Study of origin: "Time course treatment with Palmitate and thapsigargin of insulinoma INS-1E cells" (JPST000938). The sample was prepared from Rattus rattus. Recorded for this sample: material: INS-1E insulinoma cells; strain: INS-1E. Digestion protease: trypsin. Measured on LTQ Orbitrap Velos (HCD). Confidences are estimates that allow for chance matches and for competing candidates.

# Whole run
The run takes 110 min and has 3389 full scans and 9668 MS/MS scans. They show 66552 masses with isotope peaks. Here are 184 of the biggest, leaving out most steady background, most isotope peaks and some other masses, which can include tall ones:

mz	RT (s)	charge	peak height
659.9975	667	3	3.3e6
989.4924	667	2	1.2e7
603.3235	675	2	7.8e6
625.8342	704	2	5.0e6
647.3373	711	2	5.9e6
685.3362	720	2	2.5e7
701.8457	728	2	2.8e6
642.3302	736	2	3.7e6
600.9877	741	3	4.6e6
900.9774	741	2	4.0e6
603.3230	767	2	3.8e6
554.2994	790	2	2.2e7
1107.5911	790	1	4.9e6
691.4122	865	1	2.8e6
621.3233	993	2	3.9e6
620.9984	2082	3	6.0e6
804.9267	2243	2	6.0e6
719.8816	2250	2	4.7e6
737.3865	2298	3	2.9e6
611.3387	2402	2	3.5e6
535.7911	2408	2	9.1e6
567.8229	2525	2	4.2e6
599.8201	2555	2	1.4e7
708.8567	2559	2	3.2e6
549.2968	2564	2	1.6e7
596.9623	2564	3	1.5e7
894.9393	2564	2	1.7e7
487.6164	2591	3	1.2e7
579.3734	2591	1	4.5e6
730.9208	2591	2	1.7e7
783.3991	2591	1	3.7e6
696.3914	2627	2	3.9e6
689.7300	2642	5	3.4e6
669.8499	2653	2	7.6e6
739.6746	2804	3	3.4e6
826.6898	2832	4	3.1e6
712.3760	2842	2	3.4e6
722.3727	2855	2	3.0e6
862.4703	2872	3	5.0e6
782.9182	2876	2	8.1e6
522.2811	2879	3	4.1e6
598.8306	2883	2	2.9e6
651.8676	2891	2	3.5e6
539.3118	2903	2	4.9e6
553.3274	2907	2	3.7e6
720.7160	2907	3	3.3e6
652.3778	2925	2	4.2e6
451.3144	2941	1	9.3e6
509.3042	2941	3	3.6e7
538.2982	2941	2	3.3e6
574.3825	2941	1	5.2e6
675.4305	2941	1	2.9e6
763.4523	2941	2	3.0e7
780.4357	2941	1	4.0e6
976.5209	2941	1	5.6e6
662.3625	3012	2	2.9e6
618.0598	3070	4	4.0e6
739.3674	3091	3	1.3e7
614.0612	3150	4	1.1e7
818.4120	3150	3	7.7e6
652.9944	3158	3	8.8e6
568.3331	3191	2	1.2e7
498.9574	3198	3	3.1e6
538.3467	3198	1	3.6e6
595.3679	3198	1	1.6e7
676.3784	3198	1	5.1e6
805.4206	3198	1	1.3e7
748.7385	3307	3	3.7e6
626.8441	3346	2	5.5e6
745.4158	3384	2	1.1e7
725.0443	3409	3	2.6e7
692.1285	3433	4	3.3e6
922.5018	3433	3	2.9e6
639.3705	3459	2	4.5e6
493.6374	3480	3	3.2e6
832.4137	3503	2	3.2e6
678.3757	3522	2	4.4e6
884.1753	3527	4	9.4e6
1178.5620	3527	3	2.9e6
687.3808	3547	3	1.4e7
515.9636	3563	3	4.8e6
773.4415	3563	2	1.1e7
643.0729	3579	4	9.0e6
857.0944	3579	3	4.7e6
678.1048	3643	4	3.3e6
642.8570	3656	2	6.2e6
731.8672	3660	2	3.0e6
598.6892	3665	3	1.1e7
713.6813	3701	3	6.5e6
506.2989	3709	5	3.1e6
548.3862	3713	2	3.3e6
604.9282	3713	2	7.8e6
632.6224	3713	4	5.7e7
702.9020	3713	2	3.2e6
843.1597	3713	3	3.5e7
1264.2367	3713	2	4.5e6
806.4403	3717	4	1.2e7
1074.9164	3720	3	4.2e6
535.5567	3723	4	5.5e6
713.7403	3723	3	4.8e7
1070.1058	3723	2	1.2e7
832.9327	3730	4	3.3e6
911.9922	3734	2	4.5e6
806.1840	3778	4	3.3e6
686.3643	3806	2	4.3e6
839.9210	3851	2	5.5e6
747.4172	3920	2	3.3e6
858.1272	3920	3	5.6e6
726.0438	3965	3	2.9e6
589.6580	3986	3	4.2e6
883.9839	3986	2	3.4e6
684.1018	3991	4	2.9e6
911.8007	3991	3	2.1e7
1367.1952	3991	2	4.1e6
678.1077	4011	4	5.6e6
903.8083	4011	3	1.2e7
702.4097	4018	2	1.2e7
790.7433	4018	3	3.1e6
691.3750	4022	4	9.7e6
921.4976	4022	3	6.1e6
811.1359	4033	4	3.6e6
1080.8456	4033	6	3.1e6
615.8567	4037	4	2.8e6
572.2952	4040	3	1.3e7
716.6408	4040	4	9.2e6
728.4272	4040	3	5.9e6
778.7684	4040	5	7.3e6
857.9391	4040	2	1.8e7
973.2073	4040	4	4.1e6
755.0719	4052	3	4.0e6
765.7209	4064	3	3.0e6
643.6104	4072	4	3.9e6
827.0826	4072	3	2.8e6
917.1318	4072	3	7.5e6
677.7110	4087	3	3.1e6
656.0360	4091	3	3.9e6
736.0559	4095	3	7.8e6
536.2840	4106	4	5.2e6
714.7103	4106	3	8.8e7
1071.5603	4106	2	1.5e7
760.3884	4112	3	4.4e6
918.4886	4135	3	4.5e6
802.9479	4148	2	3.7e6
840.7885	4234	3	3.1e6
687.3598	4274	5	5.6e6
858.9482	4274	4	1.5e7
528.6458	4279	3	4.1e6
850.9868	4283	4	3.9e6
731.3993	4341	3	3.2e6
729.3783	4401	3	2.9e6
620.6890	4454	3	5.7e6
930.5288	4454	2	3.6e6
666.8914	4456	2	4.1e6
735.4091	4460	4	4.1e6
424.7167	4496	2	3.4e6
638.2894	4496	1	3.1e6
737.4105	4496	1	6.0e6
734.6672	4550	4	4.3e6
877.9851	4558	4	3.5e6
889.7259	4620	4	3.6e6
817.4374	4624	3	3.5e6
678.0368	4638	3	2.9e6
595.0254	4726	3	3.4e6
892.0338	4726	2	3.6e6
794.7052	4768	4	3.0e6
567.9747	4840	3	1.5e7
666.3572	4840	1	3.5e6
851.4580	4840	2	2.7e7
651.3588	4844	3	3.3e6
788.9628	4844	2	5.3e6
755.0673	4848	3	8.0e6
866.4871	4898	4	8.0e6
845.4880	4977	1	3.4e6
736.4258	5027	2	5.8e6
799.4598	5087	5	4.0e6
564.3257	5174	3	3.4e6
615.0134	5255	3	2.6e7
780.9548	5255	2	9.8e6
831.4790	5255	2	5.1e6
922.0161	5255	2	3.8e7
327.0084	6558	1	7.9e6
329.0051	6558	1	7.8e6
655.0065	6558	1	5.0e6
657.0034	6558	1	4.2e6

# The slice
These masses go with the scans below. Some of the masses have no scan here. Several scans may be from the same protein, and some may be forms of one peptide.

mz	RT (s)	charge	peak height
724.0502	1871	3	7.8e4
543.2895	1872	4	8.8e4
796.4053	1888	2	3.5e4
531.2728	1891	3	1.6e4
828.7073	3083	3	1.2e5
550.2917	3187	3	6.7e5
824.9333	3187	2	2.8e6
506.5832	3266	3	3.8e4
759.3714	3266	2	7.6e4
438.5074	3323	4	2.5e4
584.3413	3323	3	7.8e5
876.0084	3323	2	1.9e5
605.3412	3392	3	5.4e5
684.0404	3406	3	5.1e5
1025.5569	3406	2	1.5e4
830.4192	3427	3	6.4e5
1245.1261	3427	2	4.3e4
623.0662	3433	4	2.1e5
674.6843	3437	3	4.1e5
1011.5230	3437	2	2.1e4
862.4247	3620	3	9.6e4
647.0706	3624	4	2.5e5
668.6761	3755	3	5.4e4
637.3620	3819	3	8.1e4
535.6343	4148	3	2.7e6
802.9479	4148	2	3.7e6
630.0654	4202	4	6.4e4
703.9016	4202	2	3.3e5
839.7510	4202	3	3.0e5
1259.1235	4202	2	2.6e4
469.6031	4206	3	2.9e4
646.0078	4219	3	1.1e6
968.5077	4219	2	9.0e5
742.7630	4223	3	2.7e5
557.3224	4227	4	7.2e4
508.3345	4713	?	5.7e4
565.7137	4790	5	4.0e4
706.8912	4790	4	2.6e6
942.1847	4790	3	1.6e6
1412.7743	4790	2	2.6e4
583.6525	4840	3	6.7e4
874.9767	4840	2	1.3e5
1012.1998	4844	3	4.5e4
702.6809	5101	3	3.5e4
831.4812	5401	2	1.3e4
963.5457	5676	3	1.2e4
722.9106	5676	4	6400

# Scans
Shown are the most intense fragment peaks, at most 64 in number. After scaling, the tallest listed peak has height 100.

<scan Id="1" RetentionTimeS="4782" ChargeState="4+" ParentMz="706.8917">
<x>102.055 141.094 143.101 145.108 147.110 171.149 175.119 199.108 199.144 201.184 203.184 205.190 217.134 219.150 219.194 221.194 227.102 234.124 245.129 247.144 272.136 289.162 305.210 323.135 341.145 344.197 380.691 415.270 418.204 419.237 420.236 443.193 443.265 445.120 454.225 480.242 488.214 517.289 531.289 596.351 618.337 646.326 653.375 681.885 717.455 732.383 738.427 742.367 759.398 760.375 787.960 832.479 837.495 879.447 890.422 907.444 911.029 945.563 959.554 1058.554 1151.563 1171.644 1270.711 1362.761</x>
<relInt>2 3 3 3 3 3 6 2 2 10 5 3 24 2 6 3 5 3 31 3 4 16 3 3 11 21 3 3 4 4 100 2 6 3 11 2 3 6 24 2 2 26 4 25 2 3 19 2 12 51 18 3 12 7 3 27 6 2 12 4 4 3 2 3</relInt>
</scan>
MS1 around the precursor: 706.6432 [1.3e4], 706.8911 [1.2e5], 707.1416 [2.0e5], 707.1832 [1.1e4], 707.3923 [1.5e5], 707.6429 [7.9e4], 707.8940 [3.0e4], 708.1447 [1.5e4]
Possible peptides:
#1 [iTRAQ8plex]-DPENFPFVVLGNK[iTRAQ8plex]IDLENR [0.99]
Source protein: Ras-related protein Rab-7a (Rab7a, P09527, Rattus norvegicus)
Peak labels:
- y(1), 175.119
- y(2), 289.162
- y(3), 418.204
- y(4), 531.289
- y(6), 759.398
- y(7)++, 596.351
- y(8)++, 653.375
- y(9), 1362.761
- y(9)++, 681.885
- y(10)++, 738.427
- y(11)++, 787.960
- y(12)++, 837.495
- y(13)++, 911.029
- y(14)++, 959.554
- b(1), 420.236
- b(2), 517.289
- b(4), 760.375
- b(5), 907.444
- b(7), 1151.563
- y(2)-NH3, 272.136
- b(4)-H2O, 742.367
- b(5)-NH3, 890.422
- a(3), 618.337
- a(4), 732.383
- a(5), 879.447
- internal VV-CO, 171.149
- internal PE-CO, 199.108
- internal VV, 199.144
- internal FP-CO, 217.134
- internal FV-CO, 219.150
- internal PE, 227.102
- internal FP, 245.129
- internal FV, 247.144
- internal PEN-H2O, 323.135
- internal PEN, 341.145
- internal PFV, 344.197
- internal PFVV, 443.265
- internal PENF, 488.214
- internal LGNK[iTRAQ8plex], 717.455
- Imm-E, 102.055
- cleaved tag, 305.210

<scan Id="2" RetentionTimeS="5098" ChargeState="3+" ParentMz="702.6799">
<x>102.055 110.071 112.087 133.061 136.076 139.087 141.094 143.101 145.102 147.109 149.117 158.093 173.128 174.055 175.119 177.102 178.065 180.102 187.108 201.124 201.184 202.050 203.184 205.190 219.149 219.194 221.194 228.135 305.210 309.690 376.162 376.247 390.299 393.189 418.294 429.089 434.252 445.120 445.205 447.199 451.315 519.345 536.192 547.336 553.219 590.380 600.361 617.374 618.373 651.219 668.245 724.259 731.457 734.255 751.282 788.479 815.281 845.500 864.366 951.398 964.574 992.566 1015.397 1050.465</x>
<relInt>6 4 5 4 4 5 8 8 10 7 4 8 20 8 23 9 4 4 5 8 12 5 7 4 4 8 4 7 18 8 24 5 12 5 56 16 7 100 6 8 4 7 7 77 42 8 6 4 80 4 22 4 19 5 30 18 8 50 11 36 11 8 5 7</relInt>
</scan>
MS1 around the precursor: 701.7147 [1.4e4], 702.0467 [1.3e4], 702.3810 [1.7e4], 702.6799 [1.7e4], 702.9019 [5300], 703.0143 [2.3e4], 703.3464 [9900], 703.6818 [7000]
Possible peptides: unidentified

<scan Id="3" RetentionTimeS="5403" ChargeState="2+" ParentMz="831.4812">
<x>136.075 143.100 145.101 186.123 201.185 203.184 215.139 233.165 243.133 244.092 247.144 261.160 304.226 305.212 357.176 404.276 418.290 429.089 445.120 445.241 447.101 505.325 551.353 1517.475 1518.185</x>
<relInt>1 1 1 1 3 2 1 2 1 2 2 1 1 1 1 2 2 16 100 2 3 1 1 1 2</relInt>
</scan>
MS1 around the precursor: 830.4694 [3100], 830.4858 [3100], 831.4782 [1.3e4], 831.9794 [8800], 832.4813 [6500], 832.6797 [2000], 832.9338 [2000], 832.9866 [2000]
Possible peptides: unknown

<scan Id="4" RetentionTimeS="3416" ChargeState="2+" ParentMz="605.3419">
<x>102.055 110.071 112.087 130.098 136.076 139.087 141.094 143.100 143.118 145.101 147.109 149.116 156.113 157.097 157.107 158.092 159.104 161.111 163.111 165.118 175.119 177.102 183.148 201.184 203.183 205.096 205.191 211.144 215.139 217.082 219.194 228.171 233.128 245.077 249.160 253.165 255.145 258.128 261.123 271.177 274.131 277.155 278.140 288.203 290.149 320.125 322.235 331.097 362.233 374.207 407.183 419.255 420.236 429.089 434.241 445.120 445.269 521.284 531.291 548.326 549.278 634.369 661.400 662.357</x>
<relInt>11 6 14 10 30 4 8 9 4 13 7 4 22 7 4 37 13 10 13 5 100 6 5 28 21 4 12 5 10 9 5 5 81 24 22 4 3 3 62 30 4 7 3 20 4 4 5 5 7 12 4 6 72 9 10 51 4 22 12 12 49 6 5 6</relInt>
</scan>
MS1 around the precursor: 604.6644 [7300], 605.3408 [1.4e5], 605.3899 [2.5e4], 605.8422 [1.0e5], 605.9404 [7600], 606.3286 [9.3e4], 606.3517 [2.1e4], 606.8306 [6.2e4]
Possible peptides:
#1 [iTRAQ8plex]-DELPYLR [0.75]
#2 [iTRAQ8plex]-DEIPYLR [0.25]
The I/L forms fit the peaks equally well.
Source protein: 6-phosphofructo-2-kinase/fructose-2,6-bisphosphatase 2 (Pfkfb2, Q9JJH5, Rattus norvegicus) (or a close relative)
Peak labels for the first candidate:
- y(1), 175.119
- y(2), 288.203
- y(4), 548.326
- y(5), 661.400
- b(1), 420.236
- b(2), 549.278
- b(3), 662.357
- y(1)-H2O, 157.107
- y(1)-NH3, 158.092
- y(2)-NH3, 271.177
- y(3)-NH3, 434.241
- a(2), 521.284
- a(3), 634.369
- internal LP-CO, 183.148
- internal LP, 211.144
- internal PY-CO, 233.128
- internal YL-CO, 249.160
- internal PY, 261.123
- internal YL, 277.155
- internal LPY, 374.207
- Imm-E, 102.055
- Imm-R-NH3, 112.087
- Imm-Y, 136.076

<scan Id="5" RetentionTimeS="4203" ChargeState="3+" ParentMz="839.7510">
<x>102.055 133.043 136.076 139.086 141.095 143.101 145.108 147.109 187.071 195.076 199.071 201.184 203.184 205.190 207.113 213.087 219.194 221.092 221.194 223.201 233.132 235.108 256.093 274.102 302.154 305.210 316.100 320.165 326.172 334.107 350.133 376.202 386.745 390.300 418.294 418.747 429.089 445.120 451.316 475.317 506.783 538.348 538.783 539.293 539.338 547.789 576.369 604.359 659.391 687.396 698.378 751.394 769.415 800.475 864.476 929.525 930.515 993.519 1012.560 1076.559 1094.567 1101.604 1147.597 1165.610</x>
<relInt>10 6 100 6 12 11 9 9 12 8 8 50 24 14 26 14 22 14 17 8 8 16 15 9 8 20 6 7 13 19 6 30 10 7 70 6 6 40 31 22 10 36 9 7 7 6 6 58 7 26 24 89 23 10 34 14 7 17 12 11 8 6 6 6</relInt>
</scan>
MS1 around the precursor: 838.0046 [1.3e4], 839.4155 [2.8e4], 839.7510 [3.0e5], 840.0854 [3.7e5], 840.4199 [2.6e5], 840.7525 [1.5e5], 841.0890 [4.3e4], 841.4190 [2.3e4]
Possible peptides:
#1 [iTRAQ8plex]-LGEM[Oxidation]IETAYGESFAC[Carbamidomethyl]SK[iTRAQ8plex] [0.99]
Source protein: Threonine synthase-like 1 (Thnsl1, E9PTK4, Rattus norvegicus)
Peak labels:
- y(1), 451.316
- y(2), 538.348
- y(3), 698.378
- y(4), 769.415
- b(1), 418.294
- b(2), 475.317
- b(3), 604.359
- b(4), 751.394
- b(5), 864.476
- b(6), 993.519
- b(7), 1094.567
- b(8), 1165.610
- y(4)-H2O++, 376.202
- b(4)-CH4SO, 687.396
- b(5)-CH4SO, 800.475
- b(6)-CH4SO, 929.525
- b(7)-H2O, 1076.559
- b(8)-CH4SO, 1101.604
- b(8)-H2O, 1147.597
- a(1), 390.300
- a(3), 576.369
- internal GE, 187.071
- internal AY-CO, 207.113
- internal YG, 221.092
- internal AY, 235.108
- internal GES-H2O, 256.093
- internal GES, 274.102
- internal GEM[Oxidation]-H2O, 316.100
- internal GEM[Oxidation], 334.107
- internal YGE, 350.133
- Imm-E, 102.055
- Imm-C(cam), 133.043
- Imm-Y, 136.076
- cleaved tag, 305.210
- b(6)-CH4SO 13C, 930.515

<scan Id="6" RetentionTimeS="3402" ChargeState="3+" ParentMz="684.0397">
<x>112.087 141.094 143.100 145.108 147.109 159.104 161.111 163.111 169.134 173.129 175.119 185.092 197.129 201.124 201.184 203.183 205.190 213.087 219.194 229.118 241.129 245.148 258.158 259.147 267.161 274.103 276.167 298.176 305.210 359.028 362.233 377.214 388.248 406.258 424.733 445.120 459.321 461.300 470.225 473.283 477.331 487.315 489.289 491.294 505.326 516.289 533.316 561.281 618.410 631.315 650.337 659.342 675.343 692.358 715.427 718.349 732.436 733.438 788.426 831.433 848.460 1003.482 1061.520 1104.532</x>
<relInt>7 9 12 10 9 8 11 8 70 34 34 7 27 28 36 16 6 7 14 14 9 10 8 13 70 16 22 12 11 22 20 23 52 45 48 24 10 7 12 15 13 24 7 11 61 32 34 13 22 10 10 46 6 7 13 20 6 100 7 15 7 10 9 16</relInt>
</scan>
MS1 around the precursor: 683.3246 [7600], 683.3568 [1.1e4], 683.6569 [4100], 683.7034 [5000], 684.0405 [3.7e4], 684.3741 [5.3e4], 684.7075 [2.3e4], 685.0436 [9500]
Possible peptides:
#1 [iTRAQ8plex]-TVLDPVTGDLSDTRTR [0.99]
Source protein: Splicing factor 3B subunit 3 (Sf3b3, E9PT66, Rattus norvegicus)
Peak labels:
- y(1), 175.119
- y(2), 276.167
- y(4), 533.316
- y(4)++, 267.161
- y(7), 848.460
- y(7)++, 424.733
- y(10)++, 561.281
- y(12)++, 659.342
- b(1), 406.258
- b(2), 505.326
- b(3), 618.410
- b(4), 733.438
- y(2)-H2O, 258.158
- y(4)-NH3, 516.289
- y(5)-NH3, 631.315
- y(6)-NH3, 718.349
- y(7)-NH3, 831.433
- y(9)-NH3, 1003.482
- y(10)-NH3, 1104.532
- y(12)-H2O++, 650.337
- b(2)-H2O, 487.315
- b(4)-H2O, 715.427
- a(2), 477.331
- internal PV-CO, 169.134
- internal VT-CO, 173.129
- internal DP-CO, 185.092
- internal PV, 197.129
- internal VT, 201.124
- internal DP, 213.087
- internal LD, 229.118
- internal TGD, 274.103
- internal PVT, 298.176
- internal PVTGD, 470.225
- Imm-R-NH3, 112.087
- cleaved tag, 305.210

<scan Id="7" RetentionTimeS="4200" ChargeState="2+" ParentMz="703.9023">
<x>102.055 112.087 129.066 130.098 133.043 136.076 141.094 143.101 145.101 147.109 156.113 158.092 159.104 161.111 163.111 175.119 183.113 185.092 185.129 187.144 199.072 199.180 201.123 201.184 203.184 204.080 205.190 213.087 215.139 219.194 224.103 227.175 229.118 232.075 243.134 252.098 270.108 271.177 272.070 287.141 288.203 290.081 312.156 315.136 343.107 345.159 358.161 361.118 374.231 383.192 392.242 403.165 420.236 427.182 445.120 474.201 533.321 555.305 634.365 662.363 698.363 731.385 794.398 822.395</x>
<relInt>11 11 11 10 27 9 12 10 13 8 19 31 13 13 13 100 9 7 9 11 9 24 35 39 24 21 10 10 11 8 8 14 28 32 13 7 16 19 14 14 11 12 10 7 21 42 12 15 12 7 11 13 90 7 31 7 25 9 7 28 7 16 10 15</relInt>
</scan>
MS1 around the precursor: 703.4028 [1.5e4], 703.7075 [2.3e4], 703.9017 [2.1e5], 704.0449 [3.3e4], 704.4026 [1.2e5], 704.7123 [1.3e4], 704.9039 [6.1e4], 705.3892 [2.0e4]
Possible peptides:
#1 [iTRAQ8plex]-DLEC[Carbamidomethyl]ALLLR [0.99]
Source protein: Serine/threonine-protein kinase TAO2 (Taok2, Q9JLS3, Rattus norvegicus)
Peak labels:
- y(1), 175.119
- y(2), 288.203
- b(1), 420.236
- b(2), 533.321
- b(3), 662.363
- b(4), 822.395
- y(1)-NH3, 158.092
- y(2)-NH3, 271.177
- a(1), 392.242
- a(3), 634.365
- a(4), 794.398
- internal EC[Carbamidomethyl]A-H2O, 343.107
- internal C[Carbamidomethyl]AL, 345.159
- internal EC[Carbamidomethyl]A, 361.118
- internal LEC[Carbamidomethyl], 403.165
- internal LEC[Carbamidomethyl]A, 474.201
- Imm-E, 102.055
- Imm-R-NH3, 112.087
- Imm-C(cam), 133.043

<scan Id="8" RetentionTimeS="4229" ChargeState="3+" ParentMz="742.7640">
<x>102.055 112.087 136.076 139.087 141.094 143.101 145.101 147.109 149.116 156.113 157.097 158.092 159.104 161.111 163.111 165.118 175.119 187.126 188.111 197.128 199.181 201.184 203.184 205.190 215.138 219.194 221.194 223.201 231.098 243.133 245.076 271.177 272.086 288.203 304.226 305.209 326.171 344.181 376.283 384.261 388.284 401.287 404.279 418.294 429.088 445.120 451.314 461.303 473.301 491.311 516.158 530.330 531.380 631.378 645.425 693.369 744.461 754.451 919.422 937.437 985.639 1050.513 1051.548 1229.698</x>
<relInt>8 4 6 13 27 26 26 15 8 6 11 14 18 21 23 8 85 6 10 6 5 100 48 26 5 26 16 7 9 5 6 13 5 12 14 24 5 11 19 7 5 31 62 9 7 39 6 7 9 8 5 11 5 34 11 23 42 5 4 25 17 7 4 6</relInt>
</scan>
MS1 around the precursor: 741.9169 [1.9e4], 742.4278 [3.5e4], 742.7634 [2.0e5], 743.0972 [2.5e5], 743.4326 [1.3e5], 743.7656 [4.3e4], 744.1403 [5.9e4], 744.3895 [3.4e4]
Possible peptides:
#1 [iTRAQ8plex]-VSSDEDLK[iTRAQ8plex]LTELLR [0.99]
Source protein: Sorting nexin-5 (Snx5, B1H267, Rattus norvegicus)
Peak labels:
- y(1), 175.119
- y(2), 288.203
- y(3), 401.287
- y(4), 530.330
- y(5), 631.378
- y(6), 744.461
- y(8)++, 645.425
- b(1), 404.279
- b(2), 491.311
- b(4), 693.369
- b(6), 937.437
- y(1)-NH3, 158.092
- y(2)-NH3, 271.177
- y(3)-NH3, 384.261
- b(2)-H2O, 473.301
- b(6)-H2O, 919.422
- a(1), 376.283
- internal LTE-H2O, 326.171
- internal LTE, 344.181
- Imm-E, 102.055
- Imm-R-NH3, 112.087
- cleaved tag, 305.209

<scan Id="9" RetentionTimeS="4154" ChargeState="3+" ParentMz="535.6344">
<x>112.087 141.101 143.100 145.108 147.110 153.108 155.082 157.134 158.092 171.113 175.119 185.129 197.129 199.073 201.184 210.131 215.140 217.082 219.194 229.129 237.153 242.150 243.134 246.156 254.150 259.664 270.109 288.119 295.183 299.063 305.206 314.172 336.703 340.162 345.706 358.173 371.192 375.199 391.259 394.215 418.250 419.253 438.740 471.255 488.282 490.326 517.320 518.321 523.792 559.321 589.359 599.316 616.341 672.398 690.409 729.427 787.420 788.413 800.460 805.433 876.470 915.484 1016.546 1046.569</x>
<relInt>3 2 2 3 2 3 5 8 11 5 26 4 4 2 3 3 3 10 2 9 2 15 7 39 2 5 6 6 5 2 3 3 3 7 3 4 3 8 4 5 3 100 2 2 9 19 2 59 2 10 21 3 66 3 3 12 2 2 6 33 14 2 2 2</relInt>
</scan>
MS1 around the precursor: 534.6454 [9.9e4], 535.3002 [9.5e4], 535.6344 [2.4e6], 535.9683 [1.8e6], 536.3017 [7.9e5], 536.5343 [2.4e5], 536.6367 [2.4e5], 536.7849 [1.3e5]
Possible peptides:
#1 [iTRAQ8plex]-NVATDALGALEAR [0.99]
Source protein: Receptor expression-enhancing protein 6 (Reep6, Q5XI60, Rattus norvegicus)
Peak labels:
- y(1), 175.119
- y(2), 246.156
- y(3), 375.199
- y(4), 488.282
- y(5), 559.321
- y(6), 616.341
- y(7), 729.427
- y(8), 800.460
- y(9), 915.484
- y(10), 1016.546
- b(1), 419.253
- b(2), 518.321
- b(3), 589.359
- b(4), 690.409
- b(5), 805.433
- b(6), 876.470
- b(8), 1046.569
- y(1)-NH3, 158.092
- y(2)-NH3, 229.129
- y(3)-NH3, 358.173
- y(4)-NH3, 471.255
- y(6)-NH3, 599.316
- b(4)-H2O, 672.398
- b(5)-H2O, 787.420
- b(5)-NH3, 788.413
- a(1), 391.259
- a(2), 490.326
- internal AL-CO, 157.134
- internal VA, 171.113
- internal AL, 185.129
- internal TD-H2O, 199.073
- internal LE-CO, 215.140
- internal TD, 217.082
- internal ALG, 242.150
- internal LE, 243.134
- internal ATD-H2O, 270.109
- internal ATD, 288.119
- internal ALE, 314.172
- internal GALE, 371.192
- Imm-R-NH3, 112.087

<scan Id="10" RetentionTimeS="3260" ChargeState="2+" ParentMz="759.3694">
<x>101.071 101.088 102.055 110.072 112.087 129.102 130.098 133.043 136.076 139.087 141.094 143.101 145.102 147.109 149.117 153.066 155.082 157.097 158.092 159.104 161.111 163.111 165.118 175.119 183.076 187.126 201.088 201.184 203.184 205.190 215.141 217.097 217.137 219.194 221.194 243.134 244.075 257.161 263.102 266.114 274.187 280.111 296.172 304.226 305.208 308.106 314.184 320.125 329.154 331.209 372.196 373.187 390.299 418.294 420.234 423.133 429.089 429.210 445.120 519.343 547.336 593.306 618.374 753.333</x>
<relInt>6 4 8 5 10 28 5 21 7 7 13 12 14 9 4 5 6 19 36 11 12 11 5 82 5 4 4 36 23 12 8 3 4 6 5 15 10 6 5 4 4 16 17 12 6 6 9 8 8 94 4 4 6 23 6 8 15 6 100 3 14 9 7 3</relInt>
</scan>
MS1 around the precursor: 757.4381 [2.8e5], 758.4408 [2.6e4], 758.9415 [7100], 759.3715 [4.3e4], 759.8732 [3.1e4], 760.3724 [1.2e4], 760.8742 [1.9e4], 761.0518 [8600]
Possible peptides:
#1 [iTRAQ8plex]-LEAM[Oxidation]C[Carbamidomethyl]FDGVR [0.99]
Source protein: Eukaryotic translation initiation factor 1A (Eif1a, Q6VV72, Rattus norvegicus)
Peak labels:
- y(1), 175.119
- y(2), 274.187
- y(3), 331.209
- y(5), 593.306
- y(6), 753.333
- b(1), 418.294
- b(2), 547.336
- b(3), 618.374
- y(1)-NH3, 158.092
- y(2)-NH3, 257.161
- y(3)-NH3, 314.184
- y(4)-NH3, 429.210
- a(1), 390.299
- a(2), 519.343
- internal FDG, 320.125
- internal C[Carbamidomethyl]FD, 423.133
- Imm-E, 102.055
- Imm-R-NH3, 112.087
- Imm-C(cam), 133.043
- cleaved tag, 305.208

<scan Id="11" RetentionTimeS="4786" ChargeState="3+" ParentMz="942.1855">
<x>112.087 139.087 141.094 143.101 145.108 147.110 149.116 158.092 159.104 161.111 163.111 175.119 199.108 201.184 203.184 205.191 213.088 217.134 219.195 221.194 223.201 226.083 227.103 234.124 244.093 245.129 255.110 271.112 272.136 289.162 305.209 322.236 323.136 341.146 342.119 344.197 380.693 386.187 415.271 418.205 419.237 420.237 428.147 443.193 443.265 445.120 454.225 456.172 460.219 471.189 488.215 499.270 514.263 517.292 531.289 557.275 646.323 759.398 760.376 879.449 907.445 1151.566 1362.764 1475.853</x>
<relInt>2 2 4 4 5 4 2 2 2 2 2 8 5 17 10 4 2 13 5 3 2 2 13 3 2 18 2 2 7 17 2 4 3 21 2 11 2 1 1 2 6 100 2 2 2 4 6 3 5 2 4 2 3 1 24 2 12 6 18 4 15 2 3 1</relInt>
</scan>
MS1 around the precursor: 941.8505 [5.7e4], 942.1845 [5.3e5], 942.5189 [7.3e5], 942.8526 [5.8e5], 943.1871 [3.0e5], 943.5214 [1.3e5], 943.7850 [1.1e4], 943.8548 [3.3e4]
Same neutral mass as scan 1, at another charge and at about the same time. The peaks in common include that scan's b(5), b(7), y(1), y(2), y(3), y(4), y(6) and y(9).
Possible peptides:
#1 [iTRAQ8plex]-DPENFPFVVLGNK[iTRAQ8plex]IDLENR [0.99]
Source protein: Ras-related protein Rab-7a (Rab7a, P09527, Rattus norvegicus)
Peak labels:
- y(1), 175.119
- y(2), 289.162
- y(3), 418.205
- y(4), 531.289
- y(6), 759.398
- y(9), 1362.764
- y(10), 1475.853
- b(1), 420.237
- b(2), 517.292
- b(4), 760.376
- b(5), 907.445
- b(7), 1151.566
- y(1)-NH3, 158.092
- y(2)-NH3, 272.136
- y(4)-NH3, 514.263
- a(5), 879.449
- internal PE-CO, 199.108
- internal FP-CO, 217.134
- internal EN-H2O, 226.083
- internal PE, 227.103
- internal EN, 244.093
- internal FP, 245.129
- internal PEN-H2O, 323.136
- internal PEN, 341.146
- internal PFV, 344.197
- internal PFVV, 443.265
- internal PENF, 488.215
- Imm-R-NH3, 112.087
- cleaved tag, 305.209

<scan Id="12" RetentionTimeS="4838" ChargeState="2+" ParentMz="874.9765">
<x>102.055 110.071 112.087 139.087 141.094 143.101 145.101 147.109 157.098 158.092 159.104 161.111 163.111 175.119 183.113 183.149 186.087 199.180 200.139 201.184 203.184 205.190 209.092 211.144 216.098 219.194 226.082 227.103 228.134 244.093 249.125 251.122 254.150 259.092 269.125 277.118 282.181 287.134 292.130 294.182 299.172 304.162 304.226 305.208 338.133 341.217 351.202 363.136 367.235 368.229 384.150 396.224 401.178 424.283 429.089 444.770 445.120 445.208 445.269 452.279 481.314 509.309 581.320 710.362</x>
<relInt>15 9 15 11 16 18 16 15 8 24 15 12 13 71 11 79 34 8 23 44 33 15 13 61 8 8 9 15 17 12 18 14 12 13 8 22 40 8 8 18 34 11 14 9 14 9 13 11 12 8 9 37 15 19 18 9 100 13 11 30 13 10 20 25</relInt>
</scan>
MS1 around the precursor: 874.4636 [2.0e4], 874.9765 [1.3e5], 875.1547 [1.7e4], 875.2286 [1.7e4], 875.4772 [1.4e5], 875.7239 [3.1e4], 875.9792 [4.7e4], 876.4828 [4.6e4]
Possible peptides:
#1 [iTRAQ8plex]-FEEPLANLLNER [0.90]
Source protein: GON-4-like protein (Gon4l, Q535K8, Rattus norvegicus)
Peak labels:
- y(1), 175.119
- y(2), 304.162
- b(1), 452.279
- b(2), 581.320
- b(3), 710.362
- y(1)-NH3, 158.092
- y(2)-NH3, 287.134
- y(3)-NH3, 401.178
- a(1), 424.283
- Imm-E, 102.055
- Imm-R-NH3, 112.087
- cleaved tag, 305.208

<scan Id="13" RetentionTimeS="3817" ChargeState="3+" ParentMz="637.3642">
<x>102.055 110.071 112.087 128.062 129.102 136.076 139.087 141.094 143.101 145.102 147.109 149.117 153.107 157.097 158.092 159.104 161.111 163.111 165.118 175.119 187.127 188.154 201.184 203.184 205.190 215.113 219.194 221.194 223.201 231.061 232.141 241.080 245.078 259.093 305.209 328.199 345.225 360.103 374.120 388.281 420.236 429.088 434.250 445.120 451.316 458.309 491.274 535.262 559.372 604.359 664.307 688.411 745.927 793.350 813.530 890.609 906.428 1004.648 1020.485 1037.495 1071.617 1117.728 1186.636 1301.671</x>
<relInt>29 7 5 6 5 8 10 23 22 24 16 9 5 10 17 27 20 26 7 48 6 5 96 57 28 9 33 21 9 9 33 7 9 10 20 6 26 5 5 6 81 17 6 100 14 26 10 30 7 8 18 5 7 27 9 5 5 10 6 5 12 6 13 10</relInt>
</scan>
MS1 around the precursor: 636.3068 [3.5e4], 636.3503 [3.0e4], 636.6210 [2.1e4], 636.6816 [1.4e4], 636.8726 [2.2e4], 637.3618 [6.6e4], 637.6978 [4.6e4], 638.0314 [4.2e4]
Possible peptides:
#1 [iTRAQ8plex]-N[Deamidated]DEELNK[iTRAQ8plex]LLGR [0.99]
Source protein: Histone H2A type 1-C (P0C169, Rattus norvegicus) (or a close relative)
Peak labels:
- y(1), 175.119
- y(2), 232.141
- y(3), 345.225
- y(4), 458.309
- y(5), 890.609
- y(6), 1004.648
- y(7), 1117.728
- y(7)++, 559.372
- y(9)++, 688.411
- y(10)++, 745.927
- b(1), 420.236
- b(2), 535.262
- b(3), 664.307
- b(4), 793.350
- b(5), 906.428
- b(6), 1020.485
- y(1)-NH3, 158.092
- y(2)-NH3, 215.113
- y(3)-NH3, 328.199
- internal DEE, 374.120
- Imm-E, 102.055
- Imm-R-NH3, 112.087
- cleaved tag, 305.209

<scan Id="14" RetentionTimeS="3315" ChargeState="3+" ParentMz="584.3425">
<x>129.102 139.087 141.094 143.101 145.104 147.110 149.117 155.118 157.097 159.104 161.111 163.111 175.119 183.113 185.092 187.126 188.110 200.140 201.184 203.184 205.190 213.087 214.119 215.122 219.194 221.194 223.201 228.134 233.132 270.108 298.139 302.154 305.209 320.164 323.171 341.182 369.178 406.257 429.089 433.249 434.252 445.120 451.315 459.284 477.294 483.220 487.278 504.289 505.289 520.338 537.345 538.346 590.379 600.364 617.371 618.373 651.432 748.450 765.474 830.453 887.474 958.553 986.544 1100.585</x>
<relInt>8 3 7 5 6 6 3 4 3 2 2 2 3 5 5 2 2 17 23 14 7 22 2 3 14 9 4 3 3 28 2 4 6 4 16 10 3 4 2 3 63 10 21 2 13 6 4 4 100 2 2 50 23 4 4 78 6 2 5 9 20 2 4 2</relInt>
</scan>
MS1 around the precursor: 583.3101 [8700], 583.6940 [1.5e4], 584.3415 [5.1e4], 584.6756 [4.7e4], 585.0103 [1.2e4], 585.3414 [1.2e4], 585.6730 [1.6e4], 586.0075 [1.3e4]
Possible peptides:
#1 [iTRAQ8plex]-EALPDGVNISK[iTRAQ8plex] [0.99]
Source protein: DNA polymerase epsilon subunit 3 (Pole3, Q642A5, Rattus norvegicus)
Peak labels:
- y(1), 451.315
- y(2), 538.346
- y(3), 651.432
- y(4), 765.474
- b(1), 434.252
- b(2), 505.289
- b(3), 618.373
- b(5), 830.453
- b(6), 887.474
- b(7), 986.544
- b(8), 1100.585
- y(2)-H2O, 520.338
- y(4)-NH3, 748.450
- b(2)-H2O, 487.278
- b(3)-H2O, 600.364
- a(1), 406.257
- a(2), 477.294
- a(3), 590.379
- a(7), 958.553
- internal GV-CO, 129.102
- internal GV, 157.097
- internal PD-CO, 185.092
- internal NI-CO, 200.140
- internal PD, 213.087
- internal VN, 214.119
- internal NI, 228.134
- internal PDG, 270.108
- internal PDGV, 369.178
- internal PDGVN, 483.220
- cleaved tag, 305.209

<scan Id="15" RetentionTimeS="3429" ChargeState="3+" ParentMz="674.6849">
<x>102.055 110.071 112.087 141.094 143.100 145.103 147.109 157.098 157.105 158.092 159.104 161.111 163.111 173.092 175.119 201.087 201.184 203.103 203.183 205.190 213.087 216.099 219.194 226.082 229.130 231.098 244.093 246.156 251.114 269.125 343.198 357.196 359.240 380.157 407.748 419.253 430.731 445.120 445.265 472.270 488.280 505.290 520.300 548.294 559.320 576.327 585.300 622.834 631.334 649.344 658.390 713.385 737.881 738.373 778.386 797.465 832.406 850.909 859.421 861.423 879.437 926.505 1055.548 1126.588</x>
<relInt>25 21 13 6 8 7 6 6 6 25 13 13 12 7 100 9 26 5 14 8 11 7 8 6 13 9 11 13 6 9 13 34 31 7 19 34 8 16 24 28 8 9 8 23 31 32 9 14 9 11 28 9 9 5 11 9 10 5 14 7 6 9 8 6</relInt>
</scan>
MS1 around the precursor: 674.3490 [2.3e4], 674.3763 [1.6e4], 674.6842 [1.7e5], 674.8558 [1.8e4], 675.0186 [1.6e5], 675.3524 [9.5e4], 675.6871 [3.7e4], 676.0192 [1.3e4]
Possible peptides:
#1 [iTRAQ8plex]-NETETAEERVAELAR [0.99]
Source protein: Golgin B1 (Golgb1, G3V6A8, Rattus norvegicus)
Peak labels:
- y(1), 175.119
- y(2), 246.156
- y(3), 359.240
- y(4), 488.280
- y(5), 559.320
- y(6), 658.390
- y(7)++, 407.748
- y(8)++, 472.270
- y(11)++, 622.834
- y(13)++, 737.881
- b(1), 419.253
- b(2), 548.294
- b(3), 649.344
- b(4), 778.386
- b(5), 879.437
- b(12)++, 832.406
- y(1)-H2O, 157.105
- y(1)-NH3, 158.092
- y(2)-NH3, 229.130
- y(7)-NH3, 797.465
- y(8)-NH3, 926.505
- y(9)-NH3, 1055.548
- y(10)-NH3, 1126.588
- b(3)-H2O, 631.334
- b(5)-H2O, 861.423
- a(2), 520.300
- internal TA, 173.092
- internal AE, 201.087
- internal ET-CO, 203.103
- internal ET-H2O, 213.087
- internal ET, 231.098
- Imm-E, 102.055
- Imm-R-NH3, 112.087
- y(13)++ 13C, 738.373

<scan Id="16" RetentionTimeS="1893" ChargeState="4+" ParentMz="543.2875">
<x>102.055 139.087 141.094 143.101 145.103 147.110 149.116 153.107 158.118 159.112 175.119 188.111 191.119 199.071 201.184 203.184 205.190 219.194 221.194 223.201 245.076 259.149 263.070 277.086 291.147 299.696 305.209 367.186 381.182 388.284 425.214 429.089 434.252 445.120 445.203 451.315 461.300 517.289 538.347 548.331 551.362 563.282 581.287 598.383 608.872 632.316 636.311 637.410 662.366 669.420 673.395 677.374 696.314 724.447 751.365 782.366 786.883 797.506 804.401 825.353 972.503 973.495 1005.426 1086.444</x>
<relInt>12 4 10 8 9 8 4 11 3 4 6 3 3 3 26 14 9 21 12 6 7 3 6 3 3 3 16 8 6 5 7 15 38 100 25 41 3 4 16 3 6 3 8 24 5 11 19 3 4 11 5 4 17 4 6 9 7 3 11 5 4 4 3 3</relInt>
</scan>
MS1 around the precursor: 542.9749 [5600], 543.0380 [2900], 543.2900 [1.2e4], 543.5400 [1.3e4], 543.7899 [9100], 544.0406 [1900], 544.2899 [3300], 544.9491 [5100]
Possible peptides:
#1 [iTRAQ8plex]-EM[Oxidation]DEEDK[iTRAQ8plex]AFK[iTRAQ8plex] [0.90]
Source protein: Coiled-coil domain-containing protein 72 (ENSRNOG00000069138, A0A8I5ZV41, Rattus norvegicus)
Peak labels:
- y(1), 451.315
- y(2), 598.383
- y(2)++, 299.696
- y(3), 669.420
- y(4)++, 551.362
- y(5)++, 608.872
- y(6)++, 673.395
- b(1), 434.252
- b(2), 581.287
- b(3), 696.314
- b(4), 825.353
- b(7)++, 751.365
- b(8)++, 786.883
- b(2)-CH4SO, 517.289
- b(2)-H2O, 563.282
- b(3)-CH4SO, 632.316
- b(6)-CH4SO, 1005.426
- internal EDK[iTRAQ8plex], 677.374
- Imm-E, 102.055
- cleaved tag, 305.209

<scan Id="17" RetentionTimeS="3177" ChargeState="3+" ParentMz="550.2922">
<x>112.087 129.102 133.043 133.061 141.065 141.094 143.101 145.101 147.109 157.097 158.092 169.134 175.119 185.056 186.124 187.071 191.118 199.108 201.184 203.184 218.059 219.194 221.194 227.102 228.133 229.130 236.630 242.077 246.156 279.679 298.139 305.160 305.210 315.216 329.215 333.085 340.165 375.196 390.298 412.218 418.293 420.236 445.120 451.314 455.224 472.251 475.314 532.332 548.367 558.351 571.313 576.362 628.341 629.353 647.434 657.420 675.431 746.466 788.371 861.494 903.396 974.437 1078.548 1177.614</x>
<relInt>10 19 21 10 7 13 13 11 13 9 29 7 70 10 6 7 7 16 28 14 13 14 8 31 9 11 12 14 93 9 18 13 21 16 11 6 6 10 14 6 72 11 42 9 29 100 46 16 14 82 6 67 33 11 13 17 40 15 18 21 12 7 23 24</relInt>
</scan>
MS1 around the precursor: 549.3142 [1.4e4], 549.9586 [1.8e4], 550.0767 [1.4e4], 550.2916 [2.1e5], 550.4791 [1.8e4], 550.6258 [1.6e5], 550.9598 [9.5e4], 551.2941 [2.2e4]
Possible peptides:
#1 [iTRAQ8plex]-LGTVADC[Carbamidomethyl]GVPEAR [0.99]
Source protein: Succinate-semialdehyde dehydrogenase, mitochondrial (Aldh5a1, P51650, Rattus norvegicus)
Peak labels:
- y(1), 175.119
- y(2), 246.156
- y(3), 375.196
- y(4), 472.251
- y(4)++, 236.630
- y(5), 571.313
- y(6), 628.341
- y(7), 788.371
- y(8), 903.396
- y(9), 974.437
- b(1), 418.293
- b(2), 475.314
- b(3), 576.362
- b(4), 675.431
- b(5), 746.466
- b(6), 861.494
- b(8), 1078.548
- b(9), 1177.614
- y(1)-NH3, 158.092
- y(2)-NH3, 229.130
- y(4)-NH3, 455.224
- b(3)-H2O, 558.351
- b(4)-H2O, 657.420
- a(1), 390.298
- a(3), 548.367
- a(4), 647.434
- internal GV-CO, 129.102
- internal GV, 157.097
- internal AD, 187.071
- internal PE-CO, 199.108
- internal C[Carbamidomethyl]G, 218.059
- internal PE, 227.102
- internal PEA, 298.139
- internal DC[Carbamidomethyl]G, 333.085
- Imm-R-NH3, 112.087
- Imm-C(cam), 133.043
- cleaved tag, 305.210
- y(6) 13C, 629.353

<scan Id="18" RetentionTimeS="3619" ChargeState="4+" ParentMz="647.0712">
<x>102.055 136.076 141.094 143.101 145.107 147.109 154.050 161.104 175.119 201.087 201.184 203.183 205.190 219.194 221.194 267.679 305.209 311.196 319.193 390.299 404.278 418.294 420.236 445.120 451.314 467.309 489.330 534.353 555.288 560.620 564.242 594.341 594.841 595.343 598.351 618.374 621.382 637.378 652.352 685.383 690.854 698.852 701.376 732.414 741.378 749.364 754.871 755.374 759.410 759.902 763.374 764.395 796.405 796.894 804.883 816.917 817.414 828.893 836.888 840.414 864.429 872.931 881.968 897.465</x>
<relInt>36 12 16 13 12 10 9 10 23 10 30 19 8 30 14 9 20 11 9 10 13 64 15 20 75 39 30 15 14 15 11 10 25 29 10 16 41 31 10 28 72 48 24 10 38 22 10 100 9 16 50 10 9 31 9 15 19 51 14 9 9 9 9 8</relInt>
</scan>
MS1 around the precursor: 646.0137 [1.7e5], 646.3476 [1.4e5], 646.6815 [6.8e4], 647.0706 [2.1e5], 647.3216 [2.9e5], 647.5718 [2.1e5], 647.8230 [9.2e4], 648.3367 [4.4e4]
Possible peptides:
#1 [iTRAQ8plex]-LAEQAERYDEM[Oxidation]VESM[Dioxidation]K[iTRAQ8plex] [0.90]
Source protein: 14-3-3 protein epsilon (Ywhae, P62260, Rattus norvegicus)
Peak labels:
- y(1), 451.314
- y(3), 701.376
- b(1), 418.294
- b(2), 489.330
- b(3), 618.374
- b(9)++, 690.854
- b(10)++, 755.374
- b(11)++, 828.893
- a(1), 390.299
- internal ERYD, 564.242
- Imm-E, 102.055
- Imm-Y, 136.076
- cleaved tag, 305.209

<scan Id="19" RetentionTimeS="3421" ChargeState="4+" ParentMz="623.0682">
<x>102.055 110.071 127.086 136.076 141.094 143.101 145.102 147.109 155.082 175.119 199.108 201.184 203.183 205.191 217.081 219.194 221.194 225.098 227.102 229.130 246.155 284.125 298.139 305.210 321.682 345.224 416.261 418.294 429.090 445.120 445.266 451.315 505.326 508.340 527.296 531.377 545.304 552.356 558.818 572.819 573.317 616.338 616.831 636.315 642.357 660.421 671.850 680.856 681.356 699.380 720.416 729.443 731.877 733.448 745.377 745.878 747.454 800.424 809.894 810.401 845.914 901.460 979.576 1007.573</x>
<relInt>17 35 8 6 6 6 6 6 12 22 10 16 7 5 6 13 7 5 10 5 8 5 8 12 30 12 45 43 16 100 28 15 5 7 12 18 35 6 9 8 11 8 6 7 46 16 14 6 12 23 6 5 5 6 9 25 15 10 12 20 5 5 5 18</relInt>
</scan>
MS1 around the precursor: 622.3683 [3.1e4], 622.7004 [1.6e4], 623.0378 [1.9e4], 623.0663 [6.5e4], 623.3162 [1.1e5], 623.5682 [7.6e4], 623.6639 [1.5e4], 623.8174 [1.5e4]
Possible peptides:
#1 [iTRAQ8plex]-LLESPYHSEEEATGPEAVAR [0.99]
Source protein: Selenoprotein O (Selenoo, B2GVA1, Rattus norvegicus)
Peak labels:
- y(1), 175.119
- y(2), 246.155
- y(3), 345.224
- y(4), 416.261
- y(5), 545.304
- y(6), 642.357
- y(6)++, 321.682
- y(7), 699.380
- y(8), 800.424
- b(1), 418.294
- b(2), 531.377
- b(3), 660.421
- b(4), 747.454
- b(6), 1007.573
- b(7)++, 572.819
- b(8)++, 616.338
- b(9)++, 680.856
- b(10)++, 745.377
- b(11)++, 809.894
- y(2)-NH3, 229.130
- y(5)-H2O, 527.296
- b(4)-H2O, 729.443
- b(9)-H2O++, 671.850
- a(6), 979.576
- internal GP-CO, 127.086
- internal GP, 155.082
- internal PE-CO, 199.108
- internal ES, 217.081
- internal HS, 225.098
- internal PE, 227.102
- internal GPE, 284.125
- internal PEA, 298.139
- Imm-E, 102.055
- Imm-H, 110.071
- Imm-Y, 136.076
- cleaved tag, 305.210
- b(7)++ 13C, 573.317
- b(8)++ 13C, 616.831
- b(11)++ 13C, 810.401

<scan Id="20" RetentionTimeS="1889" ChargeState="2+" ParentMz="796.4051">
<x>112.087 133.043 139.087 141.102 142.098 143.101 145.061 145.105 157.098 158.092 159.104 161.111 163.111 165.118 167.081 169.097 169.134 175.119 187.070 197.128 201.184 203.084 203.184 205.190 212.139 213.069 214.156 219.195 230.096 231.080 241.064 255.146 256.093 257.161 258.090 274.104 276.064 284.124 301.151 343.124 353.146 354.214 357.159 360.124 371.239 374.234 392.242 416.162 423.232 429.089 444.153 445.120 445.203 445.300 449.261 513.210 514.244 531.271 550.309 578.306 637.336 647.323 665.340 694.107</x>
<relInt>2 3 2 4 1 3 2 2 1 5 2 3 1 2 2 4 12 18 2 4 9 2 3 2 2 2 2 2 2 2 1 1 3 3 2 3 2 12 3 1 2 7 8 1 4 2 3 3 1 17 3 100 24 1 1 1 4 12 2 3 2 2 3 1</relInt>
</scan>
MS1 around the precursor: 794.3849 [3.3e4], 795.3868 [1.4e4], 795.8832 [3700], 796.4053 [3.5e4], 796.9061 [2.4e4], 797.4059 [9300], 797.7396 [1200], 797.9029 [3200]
Possible peptides:
#1 [iTRAQ8plex]-SGESLPADC[Carbamidomethyl]PVR [0.99]
Source protein: Ring finger protein 213 (Rnf213, A0A8I6AKP6, Rattus norvegicus)
Peak labels:
- y(1), 175.119
- y(3), 371.239
- y(4), 531.271
- b(1), 392.242
- b(2), 449.261
- b(3), 578.306
- b(4), 665.340
- y(1)-NH3, 158.092
- y(2)-NH3, 257.161
- y(3)-NH3, 354.214
- y(4)-NH3, 514.244
- b(4)-H2O, 647.323
- a(3), 550.309
- a(4), 637.336
- Imm-R-NH3, 112.087
- Imm-C(cam), 133.043

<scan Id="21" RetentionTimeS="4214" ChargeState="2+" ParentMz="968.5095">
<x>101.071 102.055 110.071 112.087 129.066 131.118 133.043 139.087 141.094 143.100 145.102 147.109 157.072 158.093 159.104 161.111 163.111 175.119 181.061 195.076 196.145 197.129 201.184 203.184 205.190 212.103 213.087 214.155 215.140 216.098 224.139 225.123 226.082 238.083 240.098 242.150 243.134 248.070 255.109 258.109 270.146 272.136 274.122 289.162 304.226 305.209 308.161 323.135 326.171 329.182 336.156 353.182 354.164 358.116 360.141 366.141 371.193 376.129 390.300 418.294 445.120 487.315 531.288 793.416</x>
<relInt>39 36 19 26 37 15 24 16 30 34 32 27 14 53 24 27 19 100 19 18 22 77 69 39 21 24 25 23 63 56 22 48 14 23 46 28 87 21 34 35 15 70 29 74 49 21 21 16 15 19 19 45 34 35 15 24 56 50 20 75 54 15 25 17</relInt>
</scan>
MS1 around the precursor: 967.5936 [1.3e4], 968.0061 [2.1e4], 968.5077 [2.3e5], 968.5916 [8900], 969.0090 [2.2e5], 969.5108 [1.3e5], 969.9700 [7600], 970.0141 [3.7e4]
Possible peptides:
#1 [iTRAQ8plex]-LC[Carbamidomethyl]SQLEQLELENR [0.90]
Source protein: GRIP1-associated protein 1 (Gripap1, Q9JHZ4, Rattus norvegicus)
Peak labels:
- y(1), 175.119
- y(2), 289.162
- y(4), 531.288
- b(1), 418.294
- b(4), 793.416
- y(1)-NH3, 158.093
- y(2)-NH3, 272.136
- a(1), 390.300
- Imm-Q, 101.071
- Imm-E, 102.055
- Imm-R-NH3, 112.087
- Imm-C(cam), 133.043
- cleaved tag, 305.209

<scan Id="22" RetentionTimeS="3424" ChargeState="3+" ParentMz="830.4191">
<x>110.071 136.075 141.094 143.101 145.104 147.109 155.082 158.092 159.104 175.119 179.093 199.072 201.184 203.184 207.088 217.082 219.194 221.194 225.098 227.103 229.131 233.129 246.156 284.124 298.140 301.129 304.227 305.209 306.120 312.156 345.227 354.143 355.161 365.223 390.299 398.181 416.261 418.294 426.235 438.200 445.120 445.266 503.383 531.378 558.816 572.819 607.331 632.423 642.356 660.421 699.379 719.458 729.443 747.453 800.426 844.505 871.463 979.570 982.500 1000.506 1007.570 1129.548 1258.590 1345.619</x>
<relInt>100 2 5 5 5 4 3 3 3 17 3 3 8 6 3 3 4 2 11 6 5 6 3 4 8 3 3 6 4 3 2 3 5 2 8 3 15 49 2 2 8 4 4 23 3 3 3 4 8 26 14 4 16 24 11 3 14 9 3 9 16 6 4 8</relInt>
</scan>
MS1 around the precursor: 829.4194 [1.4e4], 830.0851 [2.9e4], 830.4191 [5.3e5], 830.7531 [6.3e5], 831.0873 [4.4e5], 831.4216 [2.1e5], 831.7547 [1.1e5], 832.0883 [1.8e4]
Same neutral mass as scan 19, at another charge and at about the same time. The peaks in common include that scan's b(7)++, y(1), y(2), y(3), y(4), y(6), y(7) and y(8).
Possible peptides:
#1 [iTRAQ8plex]-LLESPYHSEEEATGPEAVAR [0.99]
Source protein: Selenoprotein O (Selenoo, B2GVA1, Rattus norvegicus)
Peak labels:
- y(1), 175.119
- y(2), 246.156
- y(3), 345.227
- y(4), 416.261
- y(6), 642.356
- y(7), 699.379
- y(8), 800.426
- y(9), 871.463
- y(10), 1000.506
- y(11), 1129.548
- y(12), 1258.590
- y(13), 1345.619
- b(1), 418.294
- b(2), 531.378
- b(3), 660.421
- b(4), 747.453
- b(5), 844.505
- b(6), 1007.570
- b(7)++, 572.819
- y(1)-NH3, 158.092
- y(2)-NH3, 229.131
- y(10)-H2O, 982.500
- b(4)-H2O, 729.443
- b(8)-H2O++, 607.331
- a(1), 390.299
- a(2), 503.383
- a(3), 632.423
- a(4), 719.458
- a(6), 979.570
- internal GP, 155.082
- internal ES-H2O, 199.072
- internal HS-H2O, 207.088
- internal ES, 217.082
- internal HS, 225.098
- internal PE, 227.103
- internal GPE, 284.124
- internal PEA, 298.140
- internal YH, 301.129
- internal HSE, 354.143
- internal GPEA, 355.161
- internal PYH, 398.181
- Imm-H, 110.071
- Imm-Y, 136.075
- cleaved tag, 305.209

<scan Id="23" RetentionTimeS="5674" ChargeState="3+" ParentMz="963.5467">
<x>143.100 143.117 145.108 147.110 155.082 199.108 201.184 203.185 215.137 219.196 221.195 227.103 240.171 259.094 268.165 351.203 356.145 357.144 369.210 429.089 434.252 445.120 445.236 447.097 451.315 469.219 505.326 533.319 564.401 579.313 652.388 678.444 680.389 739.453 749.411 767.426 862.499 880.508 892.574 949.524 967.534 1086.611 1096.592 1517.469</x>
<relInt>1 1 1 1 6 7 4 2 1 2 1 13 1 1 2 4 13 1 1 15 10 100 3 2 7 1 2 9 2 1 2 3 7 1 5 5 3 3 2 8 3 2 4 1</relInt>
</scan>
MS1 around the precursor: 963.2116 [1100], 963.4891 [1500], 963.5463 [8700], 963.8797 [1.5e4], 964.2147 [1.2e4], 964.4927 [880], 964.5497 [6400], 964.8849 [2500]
Possible peptides:
#1 [iTRAQ8plex]-EVFSLSFPEELFPGITLNIK[iTRAQ8plex] [0.99]
Source protein: Iron-responsive element-binding protein 2 (Ireb2, Q62751, Rattus norvegicus)
Peak labels:
- y(1), 451.315
- y(2), 564.401
- y(3), 678.444
- y(5), 892.574
- b(1), 434.252
- b(2), 533.319
- b(3), 680.389
- b(4), 767.426
- b(5), 880.508
- b(6), 967.534
- b(4)-H2O, 749.411
- b(5)-H2O, 862.499
- b(6)-H2O, 949.524
- b(7)-H2O, 1096.592
- a(2), 505.326
- a(3), 652.388
- internal PGI, 268.165
- internal PEE, 356.145
- internal PGIT, 369.210
- internal LSFP, 445.236
- internal PEE 13C, 357.144

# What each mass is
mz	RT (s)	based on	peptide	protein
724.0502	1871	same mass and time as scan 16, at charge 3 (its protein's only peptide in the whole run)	[iTRAQ8plex]-EM[Oxidation]DEEDK[iTRAQ8plex]AFK[iTRAQ8plex]	Coiled-coil domain-containing protein 72 (A0A8I5ZV41) (rests on one peptide)
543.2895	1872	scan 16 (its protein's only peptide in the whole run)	[iTRAQ8plex]-EM[Oxidation]DEEDK[iTRAQ8plex]AFK[iTRAQ8plex]	Coiled-coil domain-containing protein 72 (A0A8I5ZV41) (rests on one peptide)
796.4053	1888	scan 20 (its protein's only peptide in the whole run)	[iTRAQ8plex]-SGESLPADC[Carbamidomethyl]PVR	Rnf213 (rests on one peptide)
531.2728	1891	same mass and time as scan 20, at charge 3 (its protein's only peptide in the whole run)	[iTRAQ8plex]-SGESLPADC[Carbamidomethyl]PVR	Rnf213 (rests on one peptide)
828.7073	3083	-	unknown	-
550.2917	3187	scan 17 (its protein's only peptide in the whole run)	[iTRAQ8plex]-LGTVADC[Carbamidomethyl]GVPEAR	Aldh5a1 (rests on one peptide)
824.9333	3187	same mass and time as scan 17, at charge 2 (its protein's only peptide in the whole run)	[iTRAQ8plex]-LGTVADC[Carbamidomethyl]GVPEAR	Aldh5a1 (rests on one peptide)
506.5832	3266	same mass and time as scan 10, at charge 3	[iTRAQ8plex]-LEAM[Oxidation]C[Carbamidomethyl]FDGVR	Eif1a
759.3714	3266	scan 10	[iTRAQ8plex]-LEAM[Oxidation]C[Carbamidomethyl]FDGVR	Eif1a
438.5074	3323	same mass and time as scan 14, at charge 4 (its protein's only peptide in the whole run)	[iTRAQ8plex]-EALPDGVNISK[iTRAQ8plex]	Pole3 (rests on one peptide)
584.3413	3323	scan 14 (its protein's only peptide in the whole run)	[iTRAQ8plex]-EALPDGVNISK[iTRAQ8plex]	Pole3 (rests on one peptide)
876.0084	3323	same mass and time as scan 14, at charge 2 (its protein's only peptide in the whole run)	[iTRAQ8plex]-EALPDGVNISK[iTRAQ8plex]	Pole3 (rests on one peptide)
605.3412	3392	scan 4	[iTRAQ8plex]-DELPYLR (I or L uncertain)	Pfkfb2 (or a close relative)
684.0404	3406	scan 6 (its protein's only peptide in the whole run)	[iTRAQ8plex]-TVLDPVTGDLSDTRTR	Sf3b3 (rests on one peptide)
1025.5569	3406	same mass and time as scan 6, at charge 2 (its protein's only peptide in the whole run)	[iTRAQ8plex]-TVLDPVTGDLSDTRTR	Sf3b3 (rests on one peptide)
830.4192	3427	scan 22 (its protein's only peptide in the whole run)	[iTRAQ8plex]-LLESPYHSEEEATGPEAVAR	Selenoo (rests on one peptide)
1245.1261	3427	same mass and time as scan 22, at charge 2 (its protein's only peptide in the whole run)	[iTRAQ8plex]-LLESPYHSEEEATGPEAVAR	Selenoo (rests on one peptide)
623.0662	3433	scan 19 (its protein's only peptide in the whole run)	[iTRAQ8plex]-LLESPYHSEEEATGPEAVAR	Selenoo (rests on one peptide)
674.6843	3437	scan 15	[iTRAQ8plex]-NETETAEERVAELAR	Golgb1
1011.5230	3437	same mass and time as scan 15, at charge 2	[iTRAQ8plex]-NETETAEERVAELAR	Golgb1
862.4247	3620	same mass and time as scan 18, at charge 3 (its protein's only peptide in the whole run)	[iTRAQ8plex]-LAEQAERYDEM[Oxidation]VESM[Dioxidation]K[iTRAQ8plex]	Ywhae (rests on one peptide)
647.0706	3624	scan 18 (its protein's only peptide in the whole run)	[iTRAQ8plex]-LAEQAERYDEM[Oxidation]VESM[Dioxidation]K[iTRAQ8plex]	Ywhae (rests on one peptide)
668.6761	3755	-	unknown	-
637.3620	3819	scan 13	[iTRAQ8plex]-N[Deamidated]DEELNK[iTRAQ8plex]LLGR	Histone H2A type 1-C (P0C169) (or a close relative)
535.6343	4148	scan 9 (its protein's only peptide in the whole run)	[iTRAQ8plex]-NVATDALGALEAR	Reep6 (rests on one peptide)
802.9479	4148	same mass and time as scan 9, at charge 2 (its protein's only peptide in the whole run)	[iTRAQ8plex]-NVATDALGALEAR	Reep6 (rests on one peptide)
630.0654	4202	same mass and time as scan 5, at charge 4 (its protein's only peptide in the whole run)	[iTRAQ8plex]-LGEM[Oxidation]IETAYGESFAC[Carbamidomethyl]SK[iTRAQ8plex]	Thnsl1 (rests on one peptide)
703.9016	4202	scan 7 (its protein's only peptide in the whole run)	[iTRAQ8plex]-DLEC[Carbamidomethyl]ALLLR	Taok2 (rests on one peptide)
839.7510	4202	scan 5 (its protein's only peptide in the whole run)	[iTRAQ8plex]-LGEM[Oxidation]IETAYGESFAC[Carbamidomethyl]SK[iTRAQ8plex]	Thnsl1 (rests on one peptide)
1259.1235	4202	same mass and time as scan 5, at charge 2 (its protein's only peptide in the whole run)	[iTRAQ8plex]-LGEM[Oxidation]IETAYGESFAC[Carbamidomethyl]SK[iTRAQ8plex]	Thnsl1 (rests on one peptide)
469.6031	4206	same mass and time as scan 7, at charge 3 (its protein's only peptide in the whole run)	[iTRAQ8plex]-DLEC[Carbamidomethyl]ALLLR	Taok2 (rests on one peptide)
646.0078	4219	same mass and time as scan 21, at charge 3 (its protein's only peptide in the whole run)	[iTRAQ8plex]-LC[Carbamidomethyl]SQLEQLELENR	Gripap1 (rests on one peptide)
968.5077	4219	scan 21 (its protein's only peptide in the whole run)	[iTRAQ8plex]-LC[Carbamidomethyl]SQLEQLELENR	Gripap1 (rests on one peptide)
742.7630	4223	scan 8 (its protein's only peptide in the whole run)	[iTRAQ8plex]-VSSDEDLK[iTRAQ8plex]LTELLR	Snx5 (rests on one peptide)
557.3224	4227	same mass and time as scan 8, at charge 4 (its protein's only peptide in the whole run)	[iTRAQ8plex]-VSSDEDLK[iTRAQ8plex]LTELLR	Snx5 (rests on one peptide)
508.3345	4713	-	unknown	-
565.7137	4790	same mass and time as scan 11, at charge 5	[iTRAQ8plex]-DPENFPFVVLGNK[iTRAQ8plex]IDLENR	Rab7a
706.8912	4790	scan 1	[iTRAQ8plex]-DPENFPFVVLGNK[iTRAQ8plex]IDLENR	Rab7a
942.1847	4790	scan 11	[iTRAQ8plex]-DPENFPFVVLGNK[iTRAQ8plex]IDLENR	Rab7a
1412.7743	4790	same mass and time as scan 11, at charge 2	[iTRAQ8plex]-DPENFPFVVLGNK[iTRAQ8plex]IDLENR	Rab7a
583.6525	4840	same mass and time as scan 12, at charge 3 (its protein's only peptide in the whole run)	[iTRAQ8plex]-FEEPLANLLNER	Gon4l (rests on one peptide)
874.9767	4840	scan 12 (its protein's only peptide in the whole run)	[iTRAQ8plex]-FEEPLANLLNER	Gon4l (rests on one peptide)
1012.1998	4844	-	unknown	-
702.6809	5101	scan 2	unknown	-
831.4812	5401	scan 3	unknown	-
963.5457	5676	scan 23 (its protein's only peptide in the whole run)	[iTRAQ8plex]-EVFSLSFPEELFPGITLNIK[iTRAQ8plex]	Ireb2 (rests on one peptide)
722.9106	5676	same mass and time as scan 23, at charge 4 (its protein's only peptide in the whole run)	[iTRAQ8plex]-EVFSLSFPEELFPGITLNIK[iTRAQ8plex]	Ireb2 (rests on one peptide)